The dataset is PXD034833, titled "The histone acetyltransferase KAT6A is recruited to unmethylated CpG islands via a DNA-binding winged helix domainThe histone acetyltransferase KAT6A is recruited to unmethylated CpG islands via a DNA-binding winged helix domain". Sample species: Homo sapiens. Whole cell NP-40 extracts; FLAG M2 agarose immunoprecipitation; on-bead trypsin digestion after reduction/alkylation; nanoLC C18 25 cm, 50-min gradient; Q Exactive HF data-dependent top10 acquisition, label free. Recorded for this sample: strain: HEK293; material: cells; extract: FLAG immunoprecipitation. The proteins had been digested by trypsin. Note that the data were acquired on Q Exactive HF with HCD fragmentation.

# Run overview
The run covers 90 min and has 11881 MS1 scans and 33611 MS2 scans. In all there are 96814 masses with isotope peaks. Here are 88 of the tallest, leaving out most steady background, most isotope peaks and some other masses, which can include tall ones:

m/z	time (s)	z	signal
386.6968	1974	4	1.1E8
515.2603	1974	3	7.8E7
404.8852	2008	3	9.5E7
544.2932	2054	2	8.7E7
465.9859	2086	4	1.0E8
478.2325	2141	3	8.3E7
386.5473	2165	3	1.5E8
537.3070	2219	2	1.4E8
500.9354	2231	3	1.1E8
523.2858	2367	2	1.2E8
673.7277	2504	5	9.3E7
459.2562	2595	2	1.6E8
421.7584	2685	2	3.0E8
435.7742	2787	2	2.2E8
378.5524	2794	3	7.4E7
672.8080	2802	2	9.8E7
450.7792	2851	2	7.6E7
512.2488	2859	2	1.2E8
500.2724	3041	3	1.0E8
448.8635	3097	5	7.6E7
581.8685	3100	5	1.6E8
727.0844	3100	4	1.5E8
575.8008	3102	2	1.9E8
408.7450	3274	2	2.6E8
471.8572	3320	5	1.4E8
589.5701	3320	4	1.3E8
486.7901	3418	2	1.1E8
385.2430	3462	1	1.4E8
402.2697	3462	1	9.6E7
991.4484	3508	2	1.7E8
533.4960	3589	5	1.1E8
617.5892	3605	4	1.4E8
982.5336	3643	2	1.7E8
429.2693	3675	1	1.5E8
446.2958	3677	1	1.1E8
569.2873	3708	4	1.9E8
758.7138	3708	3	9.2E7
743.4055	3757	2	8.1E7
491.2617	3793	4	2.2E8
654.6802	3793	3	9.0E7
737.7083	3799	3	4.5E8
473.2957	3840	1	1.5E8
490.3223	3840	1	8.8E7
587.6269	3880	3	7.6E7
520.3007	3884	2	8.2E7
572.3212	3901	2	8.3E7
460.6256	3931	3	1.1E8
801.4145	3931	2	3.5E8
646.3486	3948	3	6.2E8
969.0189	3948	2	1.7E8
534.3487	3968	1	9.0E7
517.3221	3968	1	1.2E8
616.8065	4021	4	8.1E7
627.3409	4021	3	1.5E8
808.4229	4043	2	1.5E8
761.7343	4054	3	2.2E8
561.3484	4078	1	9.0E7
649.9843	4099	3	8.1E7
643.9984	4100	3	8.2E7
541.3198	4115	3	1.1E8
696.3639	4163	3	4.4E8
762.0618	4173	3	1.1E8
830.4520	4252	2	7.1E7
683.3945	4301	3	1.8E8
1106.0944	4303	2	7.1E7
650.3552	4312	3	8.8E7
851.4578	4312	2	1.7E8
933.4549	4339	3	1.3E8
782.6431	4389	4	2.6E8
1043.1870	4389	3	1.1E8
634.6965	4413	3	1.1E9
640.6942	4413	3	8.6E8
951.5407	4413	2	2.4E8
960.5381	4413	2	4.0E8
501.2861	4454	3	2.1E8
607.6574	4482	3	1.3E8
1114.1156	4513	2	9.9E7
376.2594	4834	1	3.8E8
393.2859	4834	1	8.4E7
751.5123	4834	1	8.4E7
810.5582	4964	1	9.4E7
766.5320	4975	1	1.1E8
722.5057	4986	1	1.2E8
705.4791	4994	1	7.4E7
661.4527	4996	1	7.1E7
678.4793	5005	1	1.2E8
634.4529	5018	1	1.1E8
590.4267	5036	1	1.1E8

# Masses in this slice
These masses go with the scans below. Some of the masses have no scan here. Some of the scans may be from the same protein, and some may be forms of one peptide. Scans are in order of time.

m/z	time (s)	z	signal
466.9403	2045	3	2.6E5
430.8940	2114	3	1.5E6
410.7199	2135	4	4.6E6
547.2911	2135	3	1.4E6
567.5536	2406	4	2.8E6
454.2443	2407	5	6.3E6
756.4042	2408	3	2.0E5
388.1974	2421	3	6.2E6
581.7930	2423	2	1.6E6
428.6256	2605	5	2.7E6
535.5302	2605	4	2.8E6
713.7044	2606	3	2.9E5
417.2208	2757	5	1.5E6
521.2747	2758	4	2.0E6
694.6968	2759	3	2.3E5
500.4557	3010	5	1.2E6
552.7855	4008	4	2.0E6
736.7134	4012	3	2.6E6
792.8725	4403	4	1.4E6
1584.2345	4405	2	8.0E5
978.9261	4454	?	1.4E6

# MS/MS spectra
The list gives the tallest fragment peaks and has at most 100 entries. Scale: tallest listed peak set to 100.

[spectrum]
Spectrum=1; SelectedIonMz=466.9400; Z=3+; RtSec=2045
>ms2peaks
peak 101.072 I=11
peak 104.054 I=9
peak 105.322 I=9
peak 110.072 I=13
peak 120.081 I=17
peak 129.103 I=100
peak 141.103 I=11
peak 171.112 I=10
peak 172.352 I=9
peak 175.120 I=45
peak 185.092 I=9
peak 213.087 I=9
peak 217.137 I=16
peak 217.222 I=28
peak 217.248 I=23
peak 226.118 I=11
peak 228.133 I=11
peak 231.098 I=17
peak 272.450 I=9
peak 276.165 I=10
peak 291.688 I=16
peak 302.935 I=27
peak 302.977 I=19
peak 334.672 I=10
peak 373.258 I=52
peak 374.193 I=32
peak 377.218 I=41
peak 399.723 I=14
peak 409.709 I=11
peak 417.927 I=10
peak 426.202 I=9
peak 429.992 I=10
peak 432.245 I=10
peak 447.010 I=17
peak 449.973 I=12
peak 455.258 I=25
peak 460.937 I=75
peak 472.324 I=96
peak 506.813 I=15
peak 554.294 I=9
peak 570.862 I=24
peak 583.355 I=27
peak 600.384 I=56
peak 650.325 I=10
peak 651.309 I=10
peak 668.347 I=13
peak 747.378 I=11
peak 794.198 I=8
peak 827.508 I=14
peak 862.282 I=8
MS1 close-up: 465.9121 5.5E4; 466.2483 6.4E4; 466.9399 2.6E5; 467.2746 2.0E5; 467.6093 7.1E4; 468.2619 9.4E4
Interpreted peaks:
Imm-Q 101.072
y1 175.120
b3-18^2+ 185.092
internal-NI 228.133
a2 231.098
b6-18^2+ 334.672
y3 373.258
b4-18 426.202
internal-NIQV 455.258
precursor-18^3+ 460.937
y4 472.324
y9^2+ 506.813
b5-18 554.294
y10^2+ 570.862
y5-17 583.355
y5 600.384
b6-18 668.347
y7 827.508
Best match: EEKGKNIQVVVR
How sure: 99%
Other candidates: none
Source protein: Kinesin-like protein KIF11 (KIF11, P52732)

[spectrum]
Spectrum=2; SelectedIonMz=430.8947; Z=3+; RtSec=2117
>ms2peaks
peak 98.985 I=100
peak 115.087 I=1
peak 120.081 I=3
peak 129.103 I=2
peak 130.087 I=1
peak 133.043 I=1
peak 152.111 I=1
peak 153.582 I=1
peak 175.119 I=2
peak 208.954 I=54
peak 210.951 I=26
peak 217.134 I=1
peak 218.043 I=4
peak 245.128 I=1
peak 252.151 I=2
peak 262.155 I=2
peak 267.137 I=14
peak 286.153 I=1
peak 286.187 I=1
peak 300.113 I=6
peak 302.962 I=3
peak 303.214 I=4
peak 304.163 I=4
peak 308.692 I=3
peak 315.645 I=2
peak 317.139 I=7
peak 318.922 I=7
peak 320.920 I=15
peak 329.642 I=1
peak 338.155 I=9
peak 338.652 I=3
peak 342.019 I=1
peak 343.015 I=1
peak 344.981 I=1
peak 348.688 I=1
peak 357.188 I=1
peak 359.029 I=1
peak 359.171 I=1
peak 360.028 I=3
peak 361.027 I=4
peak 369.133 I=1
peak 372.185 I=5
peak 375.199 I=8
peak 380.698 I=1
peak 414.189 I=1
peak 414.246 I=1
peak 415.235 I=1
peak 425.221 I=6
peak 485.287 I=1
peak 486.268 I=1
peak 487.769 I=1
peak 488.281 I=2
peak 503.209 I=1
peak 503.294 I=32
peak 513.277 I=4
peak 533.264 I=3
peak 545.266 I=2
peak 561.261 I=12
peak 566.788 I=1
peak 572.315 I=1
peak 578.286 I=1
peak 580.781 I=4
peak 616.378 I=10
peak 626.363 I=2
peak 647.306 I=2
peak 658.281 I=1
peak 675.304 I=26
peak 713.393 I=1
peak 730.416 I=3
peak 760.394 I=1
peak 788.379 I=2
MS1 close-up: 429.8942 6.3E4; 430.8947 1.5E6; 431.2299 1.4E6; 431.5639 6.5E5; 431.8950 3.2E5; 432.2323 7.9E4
Interpreted peaks:
Imm-F 120.081
y1-18 129.103
y1-17 130.087
a1 133.043
y2^2+ 152.111
y4^2+ 252.151
y2-17 286.187
b2-17 300.113
y2 303.214
y5^2+ 308.692
b2 317.139
b5-17^2+ 329.642
b5^2+ 338.155
internal-AER 357.188
internal-PFN 359.171
b3 414.189
y3-18 414.246
y3-17 415.235
precursor-17^3+ 425.221
y4-18 485.287
y4-17 486.268
y8^2+ 487.769
y4 503.294
a4 533.264
b4 561.261
y5 616.378
a5 647.306
b5-17 658.281
b5 675.304
y6-17 713.393
y6 730.416
a6 760.394
b6 788.379
Best match: C[+57.0215]RPFNLAERK
How sure: 99%
Other candidates: none
Source protein: Kinesin-like protein KIF11 (KIF11, P52732)

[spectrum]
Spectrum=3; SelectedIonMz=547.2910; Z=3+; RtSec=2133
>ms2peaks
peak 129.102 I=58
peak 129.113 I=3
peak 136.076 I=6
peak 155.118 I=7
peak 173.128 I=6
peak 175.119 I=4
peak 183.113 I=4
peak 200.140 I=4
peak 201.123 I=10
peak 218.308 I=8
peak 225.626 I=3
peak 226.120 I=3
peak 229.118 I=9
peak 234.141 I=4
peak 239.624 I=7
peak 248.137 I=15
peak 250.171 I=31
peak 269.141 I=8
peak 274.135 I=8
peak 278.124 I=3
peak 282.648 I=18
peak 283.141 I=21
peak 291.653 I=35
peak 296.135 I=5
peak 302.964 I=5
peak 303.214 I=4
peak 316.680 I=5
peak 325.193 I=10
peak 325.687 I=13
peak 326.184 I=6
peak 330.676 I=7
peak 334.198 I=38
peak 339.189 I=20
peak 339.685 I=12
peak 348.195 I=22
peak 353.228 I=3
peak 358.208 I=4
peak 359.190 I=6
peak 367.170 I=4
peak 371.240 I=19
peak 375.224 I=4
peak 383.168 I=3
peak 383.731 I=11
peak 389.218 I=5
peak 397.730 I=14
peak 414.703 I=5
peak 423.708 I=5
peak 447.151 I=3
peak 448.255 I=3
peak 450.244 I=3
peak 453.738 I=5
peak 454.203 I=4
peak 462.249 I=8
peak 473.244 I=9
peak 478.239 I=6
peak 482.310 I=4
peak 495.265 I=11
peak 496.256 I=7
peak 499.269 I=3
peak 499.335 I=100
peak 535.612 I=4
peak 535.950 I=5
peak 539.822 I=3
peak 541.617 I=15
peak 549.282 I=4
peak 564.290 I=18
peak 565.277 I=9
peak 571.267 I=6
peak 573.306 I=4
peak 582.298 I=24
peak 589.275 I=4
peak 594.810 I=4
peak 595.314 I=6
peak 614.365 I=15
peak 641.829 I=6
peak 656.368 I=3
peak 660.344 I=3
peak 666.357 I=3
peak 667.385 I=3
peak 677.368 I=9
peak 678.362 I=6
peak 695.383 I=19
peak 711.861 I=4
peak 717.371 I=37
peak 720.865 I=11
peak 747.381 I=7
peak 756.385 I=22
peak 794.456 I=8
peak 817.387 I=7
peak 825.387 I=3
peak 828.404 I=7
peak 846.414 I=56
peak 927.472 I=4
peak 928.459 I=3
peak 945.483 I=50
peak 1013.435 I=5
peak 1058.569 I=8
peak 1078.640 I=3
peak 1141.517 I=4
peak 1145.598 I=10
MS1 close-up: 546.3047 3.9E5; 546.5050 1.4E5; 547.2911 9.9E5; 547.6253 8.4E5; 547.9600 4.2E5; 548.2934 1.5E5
Interpreted peaks:
y1-18 129.102
Imm-R 129.113
internal-SI-28 173.128
b2-17 183.113
b2 200.140
internal-SI 201.123
internal-VE 229.118
b5-17^2+ 239.624
b5^2+ 248.137
y4^2+ 250.171
internal-SAH-18 278.124
b6-18^2+ 282.648
b6-17^2+ 283.141
b6^2+ 291.653
internal-SAH 296.135
y2 303.214
b7-18^2+ 339.189
b7-17^2+ 339.685
b7^2+ 348.195
internal-PVR 353.228
b4 358.208
y6^2+ 359.190
internal-ASAH 367.170
internal-SAHS 383.168
b8-17^2+ 389.218
b8^2+ 397.730
y7-18^2+ 414.703
y7^2+ 423.708
internal-VECD 447.151
b9-17^2+ 453.738
b9^2+ 462.249
y8^2+ 473.244
b5-17 478.239
y4-17 482.310
b5 495.265
y4 499.335
precursor-17^3+ 541.617
b6-18 564.290
b6-17 565.277
b11^2+ 571.267
y10^2+ 573.306
b6 582.298
y5 614.365
y11^2+ 641.829
a7 667.385
b7-18 677.368
b7-17 678.362
b7 695.383
y13-18^2+ 711.861
y6 717.371
y13^2+ 720.865
b14^2+ 747.381
y14^2+ 756.385
b8 794.456
y7-18 828.404
y7 846.414
y8-18 927.472
y8-17 928.459
y8 945.483
y9 1058.569
b11 1141.517
y10 1145.598
Best match: KASAHSIVECDPVRK
How sure: 99%
Other candidates: none
Source protein: Kinesin-like protein KIF11 (KIF11, P52732)

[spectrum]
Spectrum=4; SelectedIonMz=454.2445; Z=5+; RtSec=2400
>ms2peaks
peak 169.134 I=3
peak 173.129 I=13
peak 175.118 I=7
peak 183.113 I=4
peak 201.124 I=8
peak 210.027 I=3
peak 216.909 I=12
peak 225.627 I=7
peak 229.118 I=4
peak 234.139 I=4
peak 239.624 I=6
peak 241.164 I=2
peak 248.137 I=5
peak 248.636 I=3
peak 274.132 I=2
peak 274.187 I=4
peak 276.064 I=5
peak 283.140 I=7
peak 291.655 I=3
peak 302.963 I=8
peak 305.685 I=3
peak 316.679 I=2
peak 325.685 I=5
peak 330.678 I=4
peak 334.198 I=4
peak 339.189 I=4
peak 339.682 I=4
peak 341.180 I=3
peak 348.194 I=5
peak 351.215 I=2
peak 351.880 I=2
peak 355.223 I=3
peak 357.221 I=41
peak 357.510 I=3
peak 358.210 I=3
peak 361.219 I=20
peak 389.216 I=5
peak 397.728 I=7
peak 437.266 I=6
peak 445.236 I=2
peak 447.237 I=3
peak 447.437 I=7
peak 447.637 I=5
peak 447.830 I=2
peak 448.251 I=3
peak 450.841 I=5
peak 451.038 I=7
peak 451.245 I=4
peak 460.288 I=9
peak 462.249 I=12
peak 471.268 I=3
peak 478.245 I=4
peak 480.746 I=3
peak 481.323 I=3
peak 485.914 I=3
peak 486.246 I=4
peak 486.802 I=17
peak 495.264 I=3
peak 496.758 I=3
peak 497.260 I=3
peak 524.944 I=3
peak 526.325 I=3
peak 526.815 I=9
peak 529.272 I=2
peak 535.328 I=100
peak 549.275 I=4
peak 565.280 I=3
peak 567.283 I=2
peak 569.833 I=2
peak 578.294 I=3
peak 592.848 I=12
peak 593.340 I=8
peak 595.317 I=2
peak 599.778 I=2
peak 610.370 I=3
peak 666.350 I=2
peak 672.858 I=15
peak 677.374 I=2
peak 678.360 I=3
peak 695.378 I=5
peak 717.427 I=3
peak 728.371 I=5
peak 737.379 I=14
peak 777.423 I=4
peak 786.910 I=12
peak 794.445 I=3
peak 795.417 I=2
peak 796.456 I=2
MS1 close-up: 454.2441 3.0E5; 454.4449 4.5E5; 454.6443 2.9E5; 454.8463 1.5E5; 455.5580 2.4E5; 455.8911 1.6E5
Compared with scan 3, this peptide measures about 627.33 Da heavier. Shared peaks include scan 3's b5, b5^2+, b6^2+, b7, b7^2+, b8, b8^2+ and b9^2+. Moved by the same mass, divided by the ion's charge: that scan's y6^2+ to 672.858 (y11^2+ here), y7^2+ to 737.379 (y12^2+ here), y8^2+ to 786.910 (y13^2+ here).
Interpreted peaks:
internal-SI-28 173.129
y1 175.118
b2-17 183.113
internal-SI 201.124
internal-VE 229.118
b5-17^2+ 239.624
b5^2+ 248.137
y2 274.187
internal-C[+57.0215]D 276.064
b6-17^2+ 283.140
b6^2+ 291.655
b7-18^2+ 339.189
b7-17^2+ 339.682
b4-17 341.180
b7^2+ 348.194
y9^3+ 357.221
b4 358.210
y3 361.219
b8-17^2+ 389.216
b8^2+ 397.728
y7^2+ 437.266
precursor-17^5+ 450.841
precursor-17^5+ isotope 451.038
y4 460.288
b9^2+ 462.249
b5-17 478.245
internal-PVRK 481.323
y8^2+ 486.802
b5 495.264
y13^3+ 524.944
y9-18^2+ 526.325
y9-17^2+ 526.815
y9^2+ 535.328
b6-17 565.280
y10^2+ 592.848
b11^2+ 599.778
internal-PVRKE 610.370
y11^2+ 672.858
b7-18 677.374
b7-17 678.360
b7 695.378
y6 717.427
y12-18^2+ 728.371
y12^2+ 737.379
b8-17 777.423
y13^2+ 786.910
b8 794.445
Best match: KASAHSIVEC[+57.0215]DPVRKEVSVR
How sure: 99%
Other candidates: none
Source protein: Kinesin-like protein KIF11 (KIF11, P52732)

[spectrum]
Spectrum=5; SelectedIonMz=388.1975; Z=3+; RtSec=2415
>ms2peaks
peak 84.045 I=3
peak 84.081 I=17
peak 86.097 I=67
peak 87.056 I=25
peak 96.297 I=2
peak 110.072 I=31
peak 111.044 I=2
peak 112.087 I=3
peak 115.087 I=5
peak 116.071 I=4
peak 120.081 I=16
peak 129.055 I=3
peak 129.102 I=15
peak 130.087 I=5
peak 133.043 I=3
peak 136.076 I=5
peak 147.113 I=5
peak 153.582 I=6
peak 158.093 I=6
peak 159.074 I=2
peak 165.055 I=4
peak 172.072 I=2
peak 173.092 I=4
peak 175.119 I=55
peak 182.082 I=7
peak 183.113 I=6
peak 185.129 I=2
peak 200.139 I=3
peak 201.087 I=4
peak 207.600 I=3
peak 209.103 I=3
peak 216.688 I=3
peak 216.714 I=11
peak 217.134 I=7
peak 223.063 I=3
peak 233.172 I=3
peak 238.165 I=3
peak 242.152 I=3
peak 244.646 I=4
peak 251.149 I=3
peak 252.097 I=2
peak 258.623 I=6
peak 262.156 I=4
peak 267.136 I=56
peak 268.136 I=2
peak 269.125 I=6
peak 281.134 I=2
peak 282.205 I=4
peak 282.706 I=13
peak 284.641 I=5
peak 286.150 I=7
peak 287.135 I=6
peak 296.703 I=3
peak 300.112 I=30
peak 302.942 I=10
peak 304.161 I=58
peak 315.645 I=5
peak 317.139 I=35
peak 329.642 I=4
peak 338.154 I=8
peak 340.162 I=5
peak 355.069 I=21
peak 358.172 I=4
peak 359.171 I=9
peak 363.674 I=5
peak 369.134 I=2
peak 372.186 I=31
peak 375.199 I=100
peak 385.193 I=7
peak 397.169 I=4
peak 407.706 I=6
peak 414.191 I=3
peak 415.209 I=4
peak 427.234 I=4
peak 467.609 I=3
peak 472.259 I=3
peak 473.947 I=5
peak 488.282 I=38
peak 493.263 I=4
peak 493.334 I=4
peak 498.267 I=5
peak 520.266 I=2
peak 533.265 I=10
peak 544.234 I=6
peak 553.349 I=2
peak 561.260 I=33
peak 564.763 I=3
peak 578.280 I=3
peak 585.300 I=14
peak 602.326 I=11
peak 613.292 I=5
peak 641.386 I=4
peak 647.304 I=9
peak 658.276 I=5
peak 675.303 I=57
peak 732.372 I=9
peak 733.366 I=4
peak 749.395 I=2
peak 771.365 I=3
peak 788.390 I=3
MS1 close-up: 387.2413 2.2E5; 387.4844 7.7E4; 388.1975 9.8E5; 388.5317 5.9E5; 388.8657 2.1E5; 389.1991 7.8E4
Relative to scan 2, this peptide measures about 128.09 Da lighter. Recurring here: that scan's b2, b3, b4, b5, b5^2+ and b6. Moved by the same mass, divided by the ion's charge: scan 2's y2 to 175.119 (y1 here), y4 to 375.199 (y3 here), y5 to 488.282 (y4 here), y5^2+ to 244.646 (y4^2+ here), y6 to 602.326 (y5 here).
Interpreted peaks:
Imm-E-18 84.045
Imm-L/I 86.097
Imm-N 87.056
Imm-R-17 112.087
Imm-F 120.081
a1 133.043
y1-17 158.093
b2^2+ 159.074
internal-AE-28 173.092
y1 175.119
internal-LA 185.129
internal-AE 201.087
b3^2+ 207.600
y4^2+ 244.646
b4^2+ 281.134
y2-18 286.150
y2-17 287.135
b2-17 300.112
y2 304.161
b2 317.139
b5-17^2+ 329.642
b5^2+ 338.154
y3-17 358.172
internal-PFN 359.171
y3 375.199
b3-17 397.169
b3 414.191
y7-17^2+ 415.209
internal-PFNL 472.259
y4 488.282
y8-17^2+ 493.263
a4 533.265
b4-17 544.234
b4 561.260
y5-17 585.300
y5 602.326
a5 647.304
b5-17 658.276
b5 675.303
y6-17 732.372
y6 749.395
b6-17 771.365
b6 788.390
Best match: C[+57.0215]RPFNLAER
How sure: 99%
Other candidates: none
Source protein: Kinesin-like protein KIF11 (KIF11, P52732)

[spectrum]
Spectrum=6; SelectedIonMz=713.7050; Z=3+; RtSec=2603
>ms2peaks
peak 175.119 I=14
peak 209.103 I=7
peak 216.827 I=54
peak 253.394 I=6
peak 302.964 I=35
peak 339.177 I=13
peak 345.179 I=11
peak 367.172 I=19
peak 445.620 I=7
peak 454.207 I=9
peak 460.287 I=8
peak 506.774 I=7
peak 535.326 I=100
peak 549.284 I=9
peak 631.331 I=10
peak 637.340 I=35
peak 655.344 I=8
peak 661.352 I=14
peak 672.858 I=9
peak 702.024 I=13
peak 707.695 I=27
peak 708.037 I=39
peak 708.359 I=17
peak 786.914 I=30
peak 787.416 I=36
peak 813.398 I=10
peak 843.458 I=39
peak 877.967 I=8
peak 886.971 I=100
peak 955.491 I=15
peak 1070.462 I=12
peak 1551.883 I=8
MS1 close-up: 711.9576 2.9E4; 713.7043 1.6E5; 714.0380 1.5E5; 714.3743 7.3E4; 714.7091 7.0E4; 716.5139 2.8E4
Relative to scan 4, the neutral mass is about 128.09 Da lighter. Recurring here: that scan's y1, y4, y9^2+, y11^2+ and y13^2+. Moved by the same mass: that scan's b5 to 367.172 (b4 here).
Interpreted peaks:
y1 175.119
internal-AH 209.103
a4 339.177
b4 367.172
b5 454.207
y4 460.287
y9^2+ 535.326
b6-18 549.284
y16^3+ 637.340
y11^2+ 672.858
precursor-18^3+ 707.695
precursor-17^3+ 708.037
y13^2+ 786.914
y13^2+ isotope 787.416
y14^2+ 843.458
y15-18^2+ 877.967
y15^2+ 886.971
y16^2+ 955.491
b10 1070.462
Best match: ASAHSIVEC[+57.0215]DPVRKEVSVR
How sure: 90%
Other candidates: none
Source protein: Kinesin-like protein KIF11 (KIF11, P52732)

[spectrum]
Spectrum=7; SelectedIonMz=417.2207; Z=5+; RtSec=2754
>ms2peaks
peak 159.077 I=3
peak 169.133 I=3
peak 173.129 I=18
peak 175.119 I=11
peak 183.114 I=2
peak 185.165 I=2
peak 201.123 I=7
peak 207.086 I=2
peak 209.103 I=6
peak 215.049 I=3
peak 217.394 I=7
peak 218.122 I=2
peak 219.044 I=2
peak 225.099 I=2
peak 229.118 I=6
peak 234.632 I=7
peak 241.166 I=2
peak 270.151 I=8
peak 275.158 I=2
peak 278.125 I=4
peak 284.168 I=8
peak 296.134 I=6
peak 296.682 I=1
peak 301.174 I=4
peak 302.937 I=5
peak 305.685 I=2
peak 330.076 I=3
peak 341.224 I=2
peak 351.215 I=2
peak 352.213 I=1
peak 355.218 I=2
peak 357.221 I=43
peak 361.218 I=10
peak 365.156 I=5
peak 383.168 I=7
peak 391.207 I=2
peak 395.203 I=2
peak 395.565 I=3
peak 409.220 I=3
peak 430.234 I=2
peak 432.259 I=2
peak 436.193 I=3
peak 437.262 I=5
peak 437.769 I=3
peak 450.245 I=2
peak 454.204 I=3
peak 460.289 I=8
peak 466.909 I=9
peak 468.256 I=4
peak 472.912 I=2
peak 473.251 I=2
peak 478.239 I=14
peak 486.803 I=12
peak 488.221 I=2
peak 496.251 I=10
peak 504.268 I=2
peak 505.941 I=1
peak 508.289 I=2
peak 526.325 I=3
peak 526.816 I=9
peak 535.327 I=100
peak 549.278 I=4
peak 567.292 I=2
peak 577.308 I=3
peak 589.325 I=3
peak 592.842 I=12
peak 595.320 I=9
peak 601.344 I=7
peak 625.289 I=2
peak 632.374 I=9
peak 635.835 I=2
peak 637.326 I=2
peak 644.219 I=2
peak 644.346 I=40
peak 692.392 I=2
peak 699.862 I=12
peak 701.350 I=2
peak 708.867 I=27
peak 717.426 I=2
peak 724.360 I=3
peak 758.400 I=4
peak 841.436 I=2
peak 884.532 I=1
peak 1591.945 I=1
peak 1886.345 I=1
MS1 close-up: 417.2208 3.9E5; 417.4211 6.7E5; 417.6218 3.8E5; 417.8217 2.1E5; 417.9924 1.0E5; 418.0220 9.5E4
Relative to scan 6, this peptide measures about 57.03 Da lighter. The peaks in common include scan 6's b5, y1, y4 and y9^2+. Moved by the same mass, divided by the ion's charge: scan 6's y11^2+ to 644.346, y13^2+ to 758.400.
Interpreted peaks:
b2 159.077
internal-SI-28 173.129
y1 175.119
internal-SI-18 183.114
internal-SI 201.123
internal-HS-18 207.086
internal-AH 209.103
internal-CD 219.044
internal-HS 225.099
internal-VE 229.118
internal-SAH-18 278.125
internal-SAH 296.134
y9^3+ 357.221
y3 361.218
internal-SAHS 383.168
y10^3+ 395.565
internal-AHSI 409.220
b5-18 436.193
y7^2+ 437.262
b5 454.204
y4 460.289
internal-DPVR 468.256
y12^3+ 472.912
y12^3+ isotope 473.251
y8^2+ 486.803
y13^3+ 505.941
y9-18^2+ 526.325
y9-17^2+ 526.816
y9^2+ 535.327
b6-18 549.278
b6 567.292
y5 589.325
y10^2+ 592.842
y11-17^2+ 635.835
y11^2+ 644.346
y12-18^2+ 699.862
y12^2+ 708.867
y6 717.426
y13^2+ 758.400
Best match: ASAHSIVECDPVRKEVSVR
How sure: 98%
Other candidates: none
Source protein: Kinesin-like protein KIF11 (KIF11, P52732)

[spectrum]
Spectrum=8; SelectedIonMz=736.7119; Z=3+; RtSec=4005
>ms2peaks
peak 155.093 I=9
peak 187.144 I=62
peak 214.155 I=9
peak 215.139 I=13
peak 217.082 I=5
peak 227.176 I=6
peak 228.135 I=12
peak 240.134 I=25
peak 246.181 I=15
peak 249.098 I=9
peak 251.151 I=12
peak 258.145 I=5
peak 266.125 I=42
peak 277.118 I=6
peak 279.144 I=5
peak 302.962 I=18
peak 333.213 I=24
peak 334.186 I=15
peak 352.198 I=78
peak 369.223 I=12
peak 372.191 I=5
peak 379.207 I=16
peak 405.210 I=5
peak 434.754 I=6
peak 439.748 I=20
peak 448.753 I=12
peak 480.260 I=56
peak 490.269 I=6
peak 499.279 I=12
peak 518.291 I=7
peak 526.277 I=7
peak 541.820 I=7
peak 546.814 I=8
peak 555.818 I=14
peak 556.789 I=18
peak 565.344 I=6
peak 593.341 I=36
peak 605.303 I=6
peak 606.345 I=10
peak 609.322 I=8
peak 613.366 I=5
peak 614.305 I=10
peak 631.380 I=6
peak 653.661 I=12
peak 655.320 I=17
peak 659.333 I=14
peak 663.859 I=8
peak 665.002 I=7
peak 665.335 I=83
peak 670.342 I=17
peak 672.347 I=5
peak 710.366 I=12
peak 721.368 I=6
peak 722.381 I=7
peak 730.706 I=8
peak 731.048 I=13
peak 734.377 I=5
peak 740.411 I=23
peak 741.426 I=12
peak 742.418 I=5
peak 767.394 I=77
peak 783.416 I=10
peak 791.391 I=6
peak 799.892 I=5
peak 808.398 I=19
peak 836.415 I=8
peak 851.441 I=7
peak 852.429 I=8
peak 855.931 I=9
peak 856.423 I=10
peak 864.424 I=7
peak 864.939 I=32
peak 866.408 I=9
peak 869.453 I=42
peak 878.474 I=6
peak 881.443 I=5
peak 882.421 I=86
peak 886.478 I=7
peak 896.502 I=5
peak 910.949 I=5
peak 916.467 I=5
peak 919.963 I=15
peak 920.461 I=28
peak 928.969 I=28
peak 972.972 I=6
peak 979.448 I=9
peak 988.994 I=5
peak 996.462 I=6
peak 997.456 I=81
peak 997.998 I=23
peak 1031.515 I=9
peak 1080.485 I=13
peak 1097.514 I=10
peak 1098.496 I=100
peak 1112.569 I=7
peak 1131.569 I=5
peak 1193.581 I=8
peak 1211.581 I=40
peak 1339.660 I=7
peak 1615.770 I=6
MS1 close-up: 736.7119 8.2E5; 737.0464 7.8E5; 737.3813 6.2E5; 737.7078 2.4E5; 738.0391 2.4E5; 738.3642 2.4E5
Interpreted peaks:
a2 187.144
b2 215.139
internal-TD 217.082
internal-EK-18 240.134
y2 246.181
internal-LH 251.151
internal-EK 258.145
internal-HQ 266.125
internal-FE 277.118
y3 333.213
b3-18 334.186
b3 352.198
internal-LHQ 379.207
internal-FEK 405.210
b4 480.260
b8-18^2+ 490.269
b8^2+ 499.279
internal-HQIF 526.277
b9-18^2+ 546.814
b9^2+ 555.818
a5 565.344
b5 593.341
b10^2+ 606.345
y5 609.322
b11^2+ 663.859
y17^3+ 665.335
y12^2+ 670.342
y6 710.366
b12^2+ 721.368
precursor-18^3+ 730.706
b6 740.411
y7 767.394
b14-18^2+ 791.391
y14-17^2+ 799.892
y14^2+ 808.398
b7-18 851.441
b7-17 852.429
b15-18^2+ 855.931
b15-17^2+ 856.423
b7 869.453
y8 882.421
y16-18^2+ 919.963
y16-17^2+ 920.461
y16^2+ 928.969
b17-18^2+ 972.972
y9-18 979.448
y17-17^2+ 988.994
y9 997.456
b18^2+ 1031.515
y10-18 1080.485
y10 1098.496
y11-18 1193.581
y11 1211.581
y12 1339.660
y14 1615.770
Best match: TLHQIFEKLTDN[+0.9840]GTEFSVK
How sure: 99%
Other candidates: none
Source protein: Kinesin-like protein KIF11 (KIF11, P52732)

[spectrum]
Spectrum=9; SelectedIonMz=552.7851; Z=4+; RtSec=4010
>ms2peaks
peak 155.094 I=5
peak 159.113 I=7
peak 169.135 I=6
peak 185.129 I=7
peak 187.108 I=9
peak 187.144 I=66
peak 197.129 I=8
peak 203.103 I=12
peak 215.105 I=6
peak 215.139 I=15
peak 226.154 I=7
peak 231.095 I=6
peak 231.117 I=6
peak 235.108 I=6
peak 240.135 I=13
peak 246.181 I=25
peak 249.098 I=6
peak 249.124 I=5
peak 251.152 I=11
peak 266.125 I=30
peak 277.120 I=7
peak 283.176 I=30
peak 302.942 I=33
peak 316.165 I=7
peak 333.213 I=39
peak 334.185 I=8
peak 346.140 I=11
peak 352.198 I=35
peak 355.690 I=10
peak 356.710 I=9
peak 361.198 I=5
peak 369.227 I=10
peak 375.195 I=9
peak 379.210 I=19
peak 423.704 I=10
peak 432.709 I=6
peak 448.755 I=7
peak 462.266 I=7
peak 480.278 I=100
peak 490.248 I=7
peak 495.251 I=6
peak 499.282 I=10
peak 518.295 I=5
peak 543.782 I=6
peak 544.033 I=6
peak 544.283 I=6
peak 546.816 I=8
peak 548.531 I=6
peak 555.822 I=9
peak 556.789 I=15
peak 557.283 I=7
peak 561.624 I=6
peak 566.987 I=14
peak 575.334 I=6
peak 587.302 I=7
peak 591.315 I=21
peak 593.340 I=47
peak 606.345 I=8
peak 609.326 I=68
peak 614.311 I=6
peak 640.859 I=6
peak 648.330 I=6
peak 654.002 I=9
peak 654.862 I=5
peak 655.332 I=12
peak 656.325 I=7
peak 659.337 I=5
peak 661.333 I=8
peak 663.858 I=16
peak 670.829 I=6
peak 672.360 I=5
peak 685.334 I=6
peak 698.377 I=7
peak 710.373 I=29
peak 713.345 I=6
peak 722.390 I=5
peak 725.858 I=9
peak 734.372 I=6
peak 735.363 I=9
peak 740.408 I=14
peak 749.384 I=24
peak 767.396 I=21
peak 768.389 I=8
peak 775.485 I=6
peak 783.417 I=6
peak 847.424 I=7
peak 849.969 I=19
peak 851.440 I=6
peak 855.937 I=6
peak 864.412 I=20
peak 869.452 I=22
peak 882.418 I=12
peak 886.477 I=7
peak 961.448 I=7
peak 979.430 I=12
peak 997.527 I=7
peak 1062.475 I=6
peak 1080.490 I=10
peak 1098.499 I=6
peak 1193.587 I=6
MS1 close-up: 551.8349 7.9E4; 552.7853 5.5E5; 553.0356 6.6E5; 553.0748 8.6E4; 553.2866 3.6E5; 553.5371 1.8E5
Same neutral mass as scan 8, at another charge and at about the same time. The peaks in common include that scan's b11^2+, y2, y3, y5, y6, y7, y8 and y10.
Interpreted peaks:
internal-SV-28 159.113
internal-SV 187.108
a2 187.144
b2-18 197.129
b2 215.139
internal-FS 235.108
y2 246.181
internal-FE-28 249.124
internal-LH 251.152
internal-HQ 266.125
internal-FE 277.120
y3 333.213
b3-18 334.185
b3 352.198
y6^2+ 355.690
y7-18^2+ 375.195
internal-LHQ 379.210
y8-18^2+ 432.709
y4-18 462.266
y4 480.278
y13^3+ 490.248
b8^2+ 499.282
internal-IFEK 518.295
b9-18^2+ 546.816
precursor-17^4+ 548.531
b9^2+ 555.822
b5-18 575.334
y5-18 591.315
b5 593.340
b10^2+ 606.345
y5 609.326
y12-18^2+ 661.333
b11^2+ 663.858
y6 710.373
b6-18 722.390
y13-18^2+ 725.858
b6 740.408
y7-18 749.384
y7 767.396
b7-18 851.440
y8-18 864.412
b7 869.452
y8 882.418
y9-18 979.430
y10-18 1080.490
y10 1098.499
Best match: TLHQIFEKLTDN[+0.9840]GTEFSVK
How sure: 99%
Other candidates: none
Source protein: Kinesin-like protein KIF11 (KIF11, P52732)

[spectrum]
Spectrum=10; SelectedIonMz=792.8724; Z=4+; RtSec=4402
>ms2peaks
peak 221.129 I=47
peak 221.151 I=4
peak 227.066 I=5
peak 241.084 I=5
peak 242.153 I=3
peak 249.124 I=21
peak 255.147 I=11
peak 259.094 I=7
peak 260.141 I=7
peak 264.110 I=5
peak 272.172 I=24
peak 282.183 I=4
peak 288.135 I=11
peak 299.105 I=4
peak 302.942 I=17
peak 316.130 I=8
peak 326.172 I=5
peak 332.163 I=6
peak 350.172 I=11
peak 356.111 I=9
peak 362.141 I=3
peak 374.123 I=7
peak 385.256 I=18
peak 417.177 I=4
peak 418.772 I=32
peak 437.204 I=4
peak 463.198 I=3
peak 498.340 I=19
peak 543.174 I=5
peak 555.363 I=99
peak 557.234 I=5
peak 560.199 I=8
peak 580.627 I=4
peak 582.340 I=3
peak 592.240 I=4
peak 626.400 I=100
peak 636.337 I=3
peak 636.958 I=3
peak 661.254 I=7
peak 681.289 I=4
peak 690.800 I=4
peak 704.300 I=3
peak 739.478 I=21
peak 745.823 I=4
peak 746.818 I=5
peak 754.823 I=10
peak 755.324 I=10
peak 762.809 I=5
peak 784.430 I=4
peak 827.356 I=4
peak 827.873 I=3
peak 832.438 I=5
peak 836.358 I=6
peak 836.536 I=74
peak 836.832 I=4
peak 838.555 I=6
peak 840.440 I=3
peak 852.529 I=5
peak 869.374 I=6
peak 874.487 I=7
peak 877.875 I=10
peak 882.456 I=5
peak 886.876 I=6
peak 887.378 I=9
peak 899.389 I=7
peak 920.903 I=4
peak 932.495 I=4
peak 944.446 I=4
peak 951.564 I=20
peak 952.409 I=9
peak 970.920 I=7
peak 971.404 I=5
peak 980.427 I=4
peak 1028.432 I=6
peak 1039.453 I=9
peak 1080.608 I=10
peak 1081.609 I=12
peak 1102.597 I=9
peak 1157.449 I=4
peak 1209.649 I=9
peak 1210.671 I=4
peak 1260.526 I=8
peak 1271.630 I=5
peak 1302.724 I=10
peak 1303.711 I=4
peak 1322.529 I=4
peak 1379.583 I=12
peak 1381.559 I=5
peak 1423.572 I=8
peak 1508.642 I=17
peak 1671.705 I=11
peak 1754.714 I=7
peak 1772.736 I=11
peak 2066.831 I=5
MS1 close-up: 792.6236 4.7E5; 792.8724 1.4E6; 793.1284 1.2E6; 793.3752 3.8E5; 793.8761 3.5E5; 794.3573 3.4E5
Interpreted peaks:
a2 221.129
internal-EE-18 241.084
internal-LAG 242.153
b2 249.124
y2-17 255.147
internal-EE 259.094
internal-TW-28 260.141
y2 272.172
internal-PLA 282.183
internal-TW 288.135
internal-WE 316.130
internal-DPL 326.172
b3-18 332.163
b3 350.172
internal-EED-18 356.111
internal-TME 362.141
internal-EED 374.123
y3 385.256
internal-TWE 417.177
y8^2+ 418.772
b4-18 463.198
y4 498.340
y5 555.363
internal-WEED 560.199
b5-18 592.240
y6 626.400
b12-18^2+ 681.289
y7 739.478
b13-18^2+ 745.823
b13^2+ 754.823
b13^2+ isotope 755.324
b14^2+ 836.358
y8 836.536
b15-18^2+ 877.875
b15^2+ 886.876
b15^2+ isotope 887.378
y9 951.564
b16-18^2+ 970.920
b16-17^2+ 971.404
b9 1039.453
y10 1080.608
y10 isotope 1081.609
y11 1209.649
b12 1379.583
b13 1508.642
b14 1671.705
b15 1772.736
Best match: TFTMEGERSPNEEYTWEEDPLAGIIPR via the M+1 peak
How sure: 99%
Other candidates: none
Source protein: Kinesin-like protein KIF11 (KIF11, P52732)

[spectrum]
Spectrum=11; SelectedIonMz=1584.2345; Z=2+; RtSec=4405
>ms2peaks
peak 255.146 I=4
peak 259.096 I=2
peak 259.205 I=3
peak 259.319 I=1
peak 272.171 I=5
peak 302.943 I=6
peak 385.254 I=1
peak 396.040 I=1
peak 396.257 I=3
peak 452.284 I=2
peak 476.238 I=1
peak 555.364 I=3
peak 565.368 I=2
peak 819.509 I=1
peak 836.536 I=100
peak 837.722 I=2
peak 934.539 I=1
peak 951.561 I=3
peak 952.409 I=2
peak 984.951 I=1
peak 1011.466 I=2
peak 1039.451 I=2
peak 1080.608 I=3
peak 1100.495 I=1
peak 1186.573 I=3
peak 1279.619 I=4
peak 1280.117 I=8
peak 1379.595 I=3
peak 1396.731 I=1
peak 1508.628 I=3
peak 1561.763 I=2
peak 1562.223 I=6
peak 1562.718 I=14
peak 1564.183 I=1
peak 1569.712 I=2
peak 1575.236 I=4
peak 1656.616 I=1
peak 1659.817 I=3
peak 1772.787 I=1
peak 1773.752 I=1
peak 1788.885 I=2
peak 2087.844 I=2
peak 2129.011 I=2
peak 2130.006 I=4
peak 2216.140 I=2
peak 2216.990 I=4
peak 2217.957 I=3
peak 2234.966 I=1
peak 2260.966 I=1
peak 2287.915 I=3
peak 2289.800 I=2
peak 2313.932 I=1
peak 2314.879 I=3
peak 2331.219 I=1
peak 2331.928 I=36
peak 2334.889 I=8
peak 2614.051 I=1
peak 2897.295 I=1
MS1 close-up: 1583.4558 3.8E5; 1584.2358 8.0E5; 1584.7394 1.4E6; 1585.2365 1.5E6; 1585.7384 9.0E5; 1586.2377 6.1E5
Interpreted peaks:
y2-17 255.146
y2 272.171
y3 385.254
internal-PLAGI 452.284
y5 555.364
internal-PLAGII 565.368
y8-17 819.509
y8 836.536
y9-17 934.539
y9 951.561
b8 952.409
b9 1039.451
y10 1080.608
y20^2+ 1186.573
y22^2+ 1279.619
y22^2+ isotope 1280.117
b12 1379.595
b13 1508.628
precursor-18^2+ 1575.236
y14 1659.817
y15 1788.885
b17 2087.844
y18 2129.011
y18 isotope 2130.006
b19-18 2313.932
b19-17 2314.879
b19 2331.928
Best match: TFTMEGERSPNEEYTWEEDPLAGIIPR
How sure: 90%
Other candidates: none
Source protein: Kinesin-like protein KIF11 (KIF11, P52732)

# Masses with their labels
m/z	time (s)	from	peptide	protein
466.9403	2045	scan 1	EEKGKNIQVVVR	KIF11
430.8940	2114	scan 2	C[+57.0215]RPFNLAERK	KIF11
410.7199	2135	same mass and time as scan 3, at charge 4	KASAHSIVECDPVRK	KIF11
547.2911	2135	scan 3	KASAHSIVECDPVRK	KIF11
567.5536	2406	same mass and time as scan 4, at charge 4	KASAHSIVEC[+57.0215]DPVRKEVSVR	KIF11
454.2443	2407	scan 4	KASAHSIVEC[+57.0215]DPVRKEVSVR	KIF11
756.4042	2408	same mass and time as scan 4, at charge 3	KASAHSIVEC[+57.0215]DPVRKEVSVR	KIF11
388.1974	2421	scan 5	C[+57.0215]RPFNLAER	KIF11
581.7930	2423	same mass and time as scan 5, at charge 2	C[+57.0215]RPFNLAER	KIF11
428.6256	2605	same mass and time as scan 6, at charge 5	ASAHSIVEC[+57.0215]DPVRKEVSVR	KIF11
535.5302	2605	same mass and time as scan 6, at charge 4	ASAHSIVEC[+57.0215]DPVRKEVSVR	KIF11
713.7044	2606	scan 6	ASAHSIVEC[+57.0215]DPVRKEVSVR	KIF11
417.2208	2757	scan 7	ASAHSIVECDPVRKEVSVR	KIF11
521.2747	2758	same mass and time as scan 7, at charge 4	ASAHSIVECDPVRKEVSVR	KIF11
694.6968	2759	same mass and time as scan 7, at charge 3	ASAHSIVECDPVRKEVSVR	KIF11
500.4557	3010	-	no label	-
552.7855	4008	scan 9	TLHQIFEKLTDN[+0.9840]GTEFSVK	KIF11
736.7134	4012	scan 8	TLHQIFEKLTDN[+0.9840]GTEFSVK	KIF11
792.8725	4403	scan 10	TFTMEGERSPNEEYTWEEDPLAGIIPR via the M+1 peak	KIF11
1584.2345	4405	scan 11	TFTMEGERSPNEEYTWEEDPLAGIIPR	KIF11
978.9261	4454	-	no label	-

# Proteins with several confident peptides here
- Scans 1, 2, 3, 4, 5, 6, 7, 8, 9, 10 and 11: 8 peptides of Kinesin-like protein KIF11 (KIF11, P52732). These scans cover residues 13-53 and 112-157 of its 1056 residues.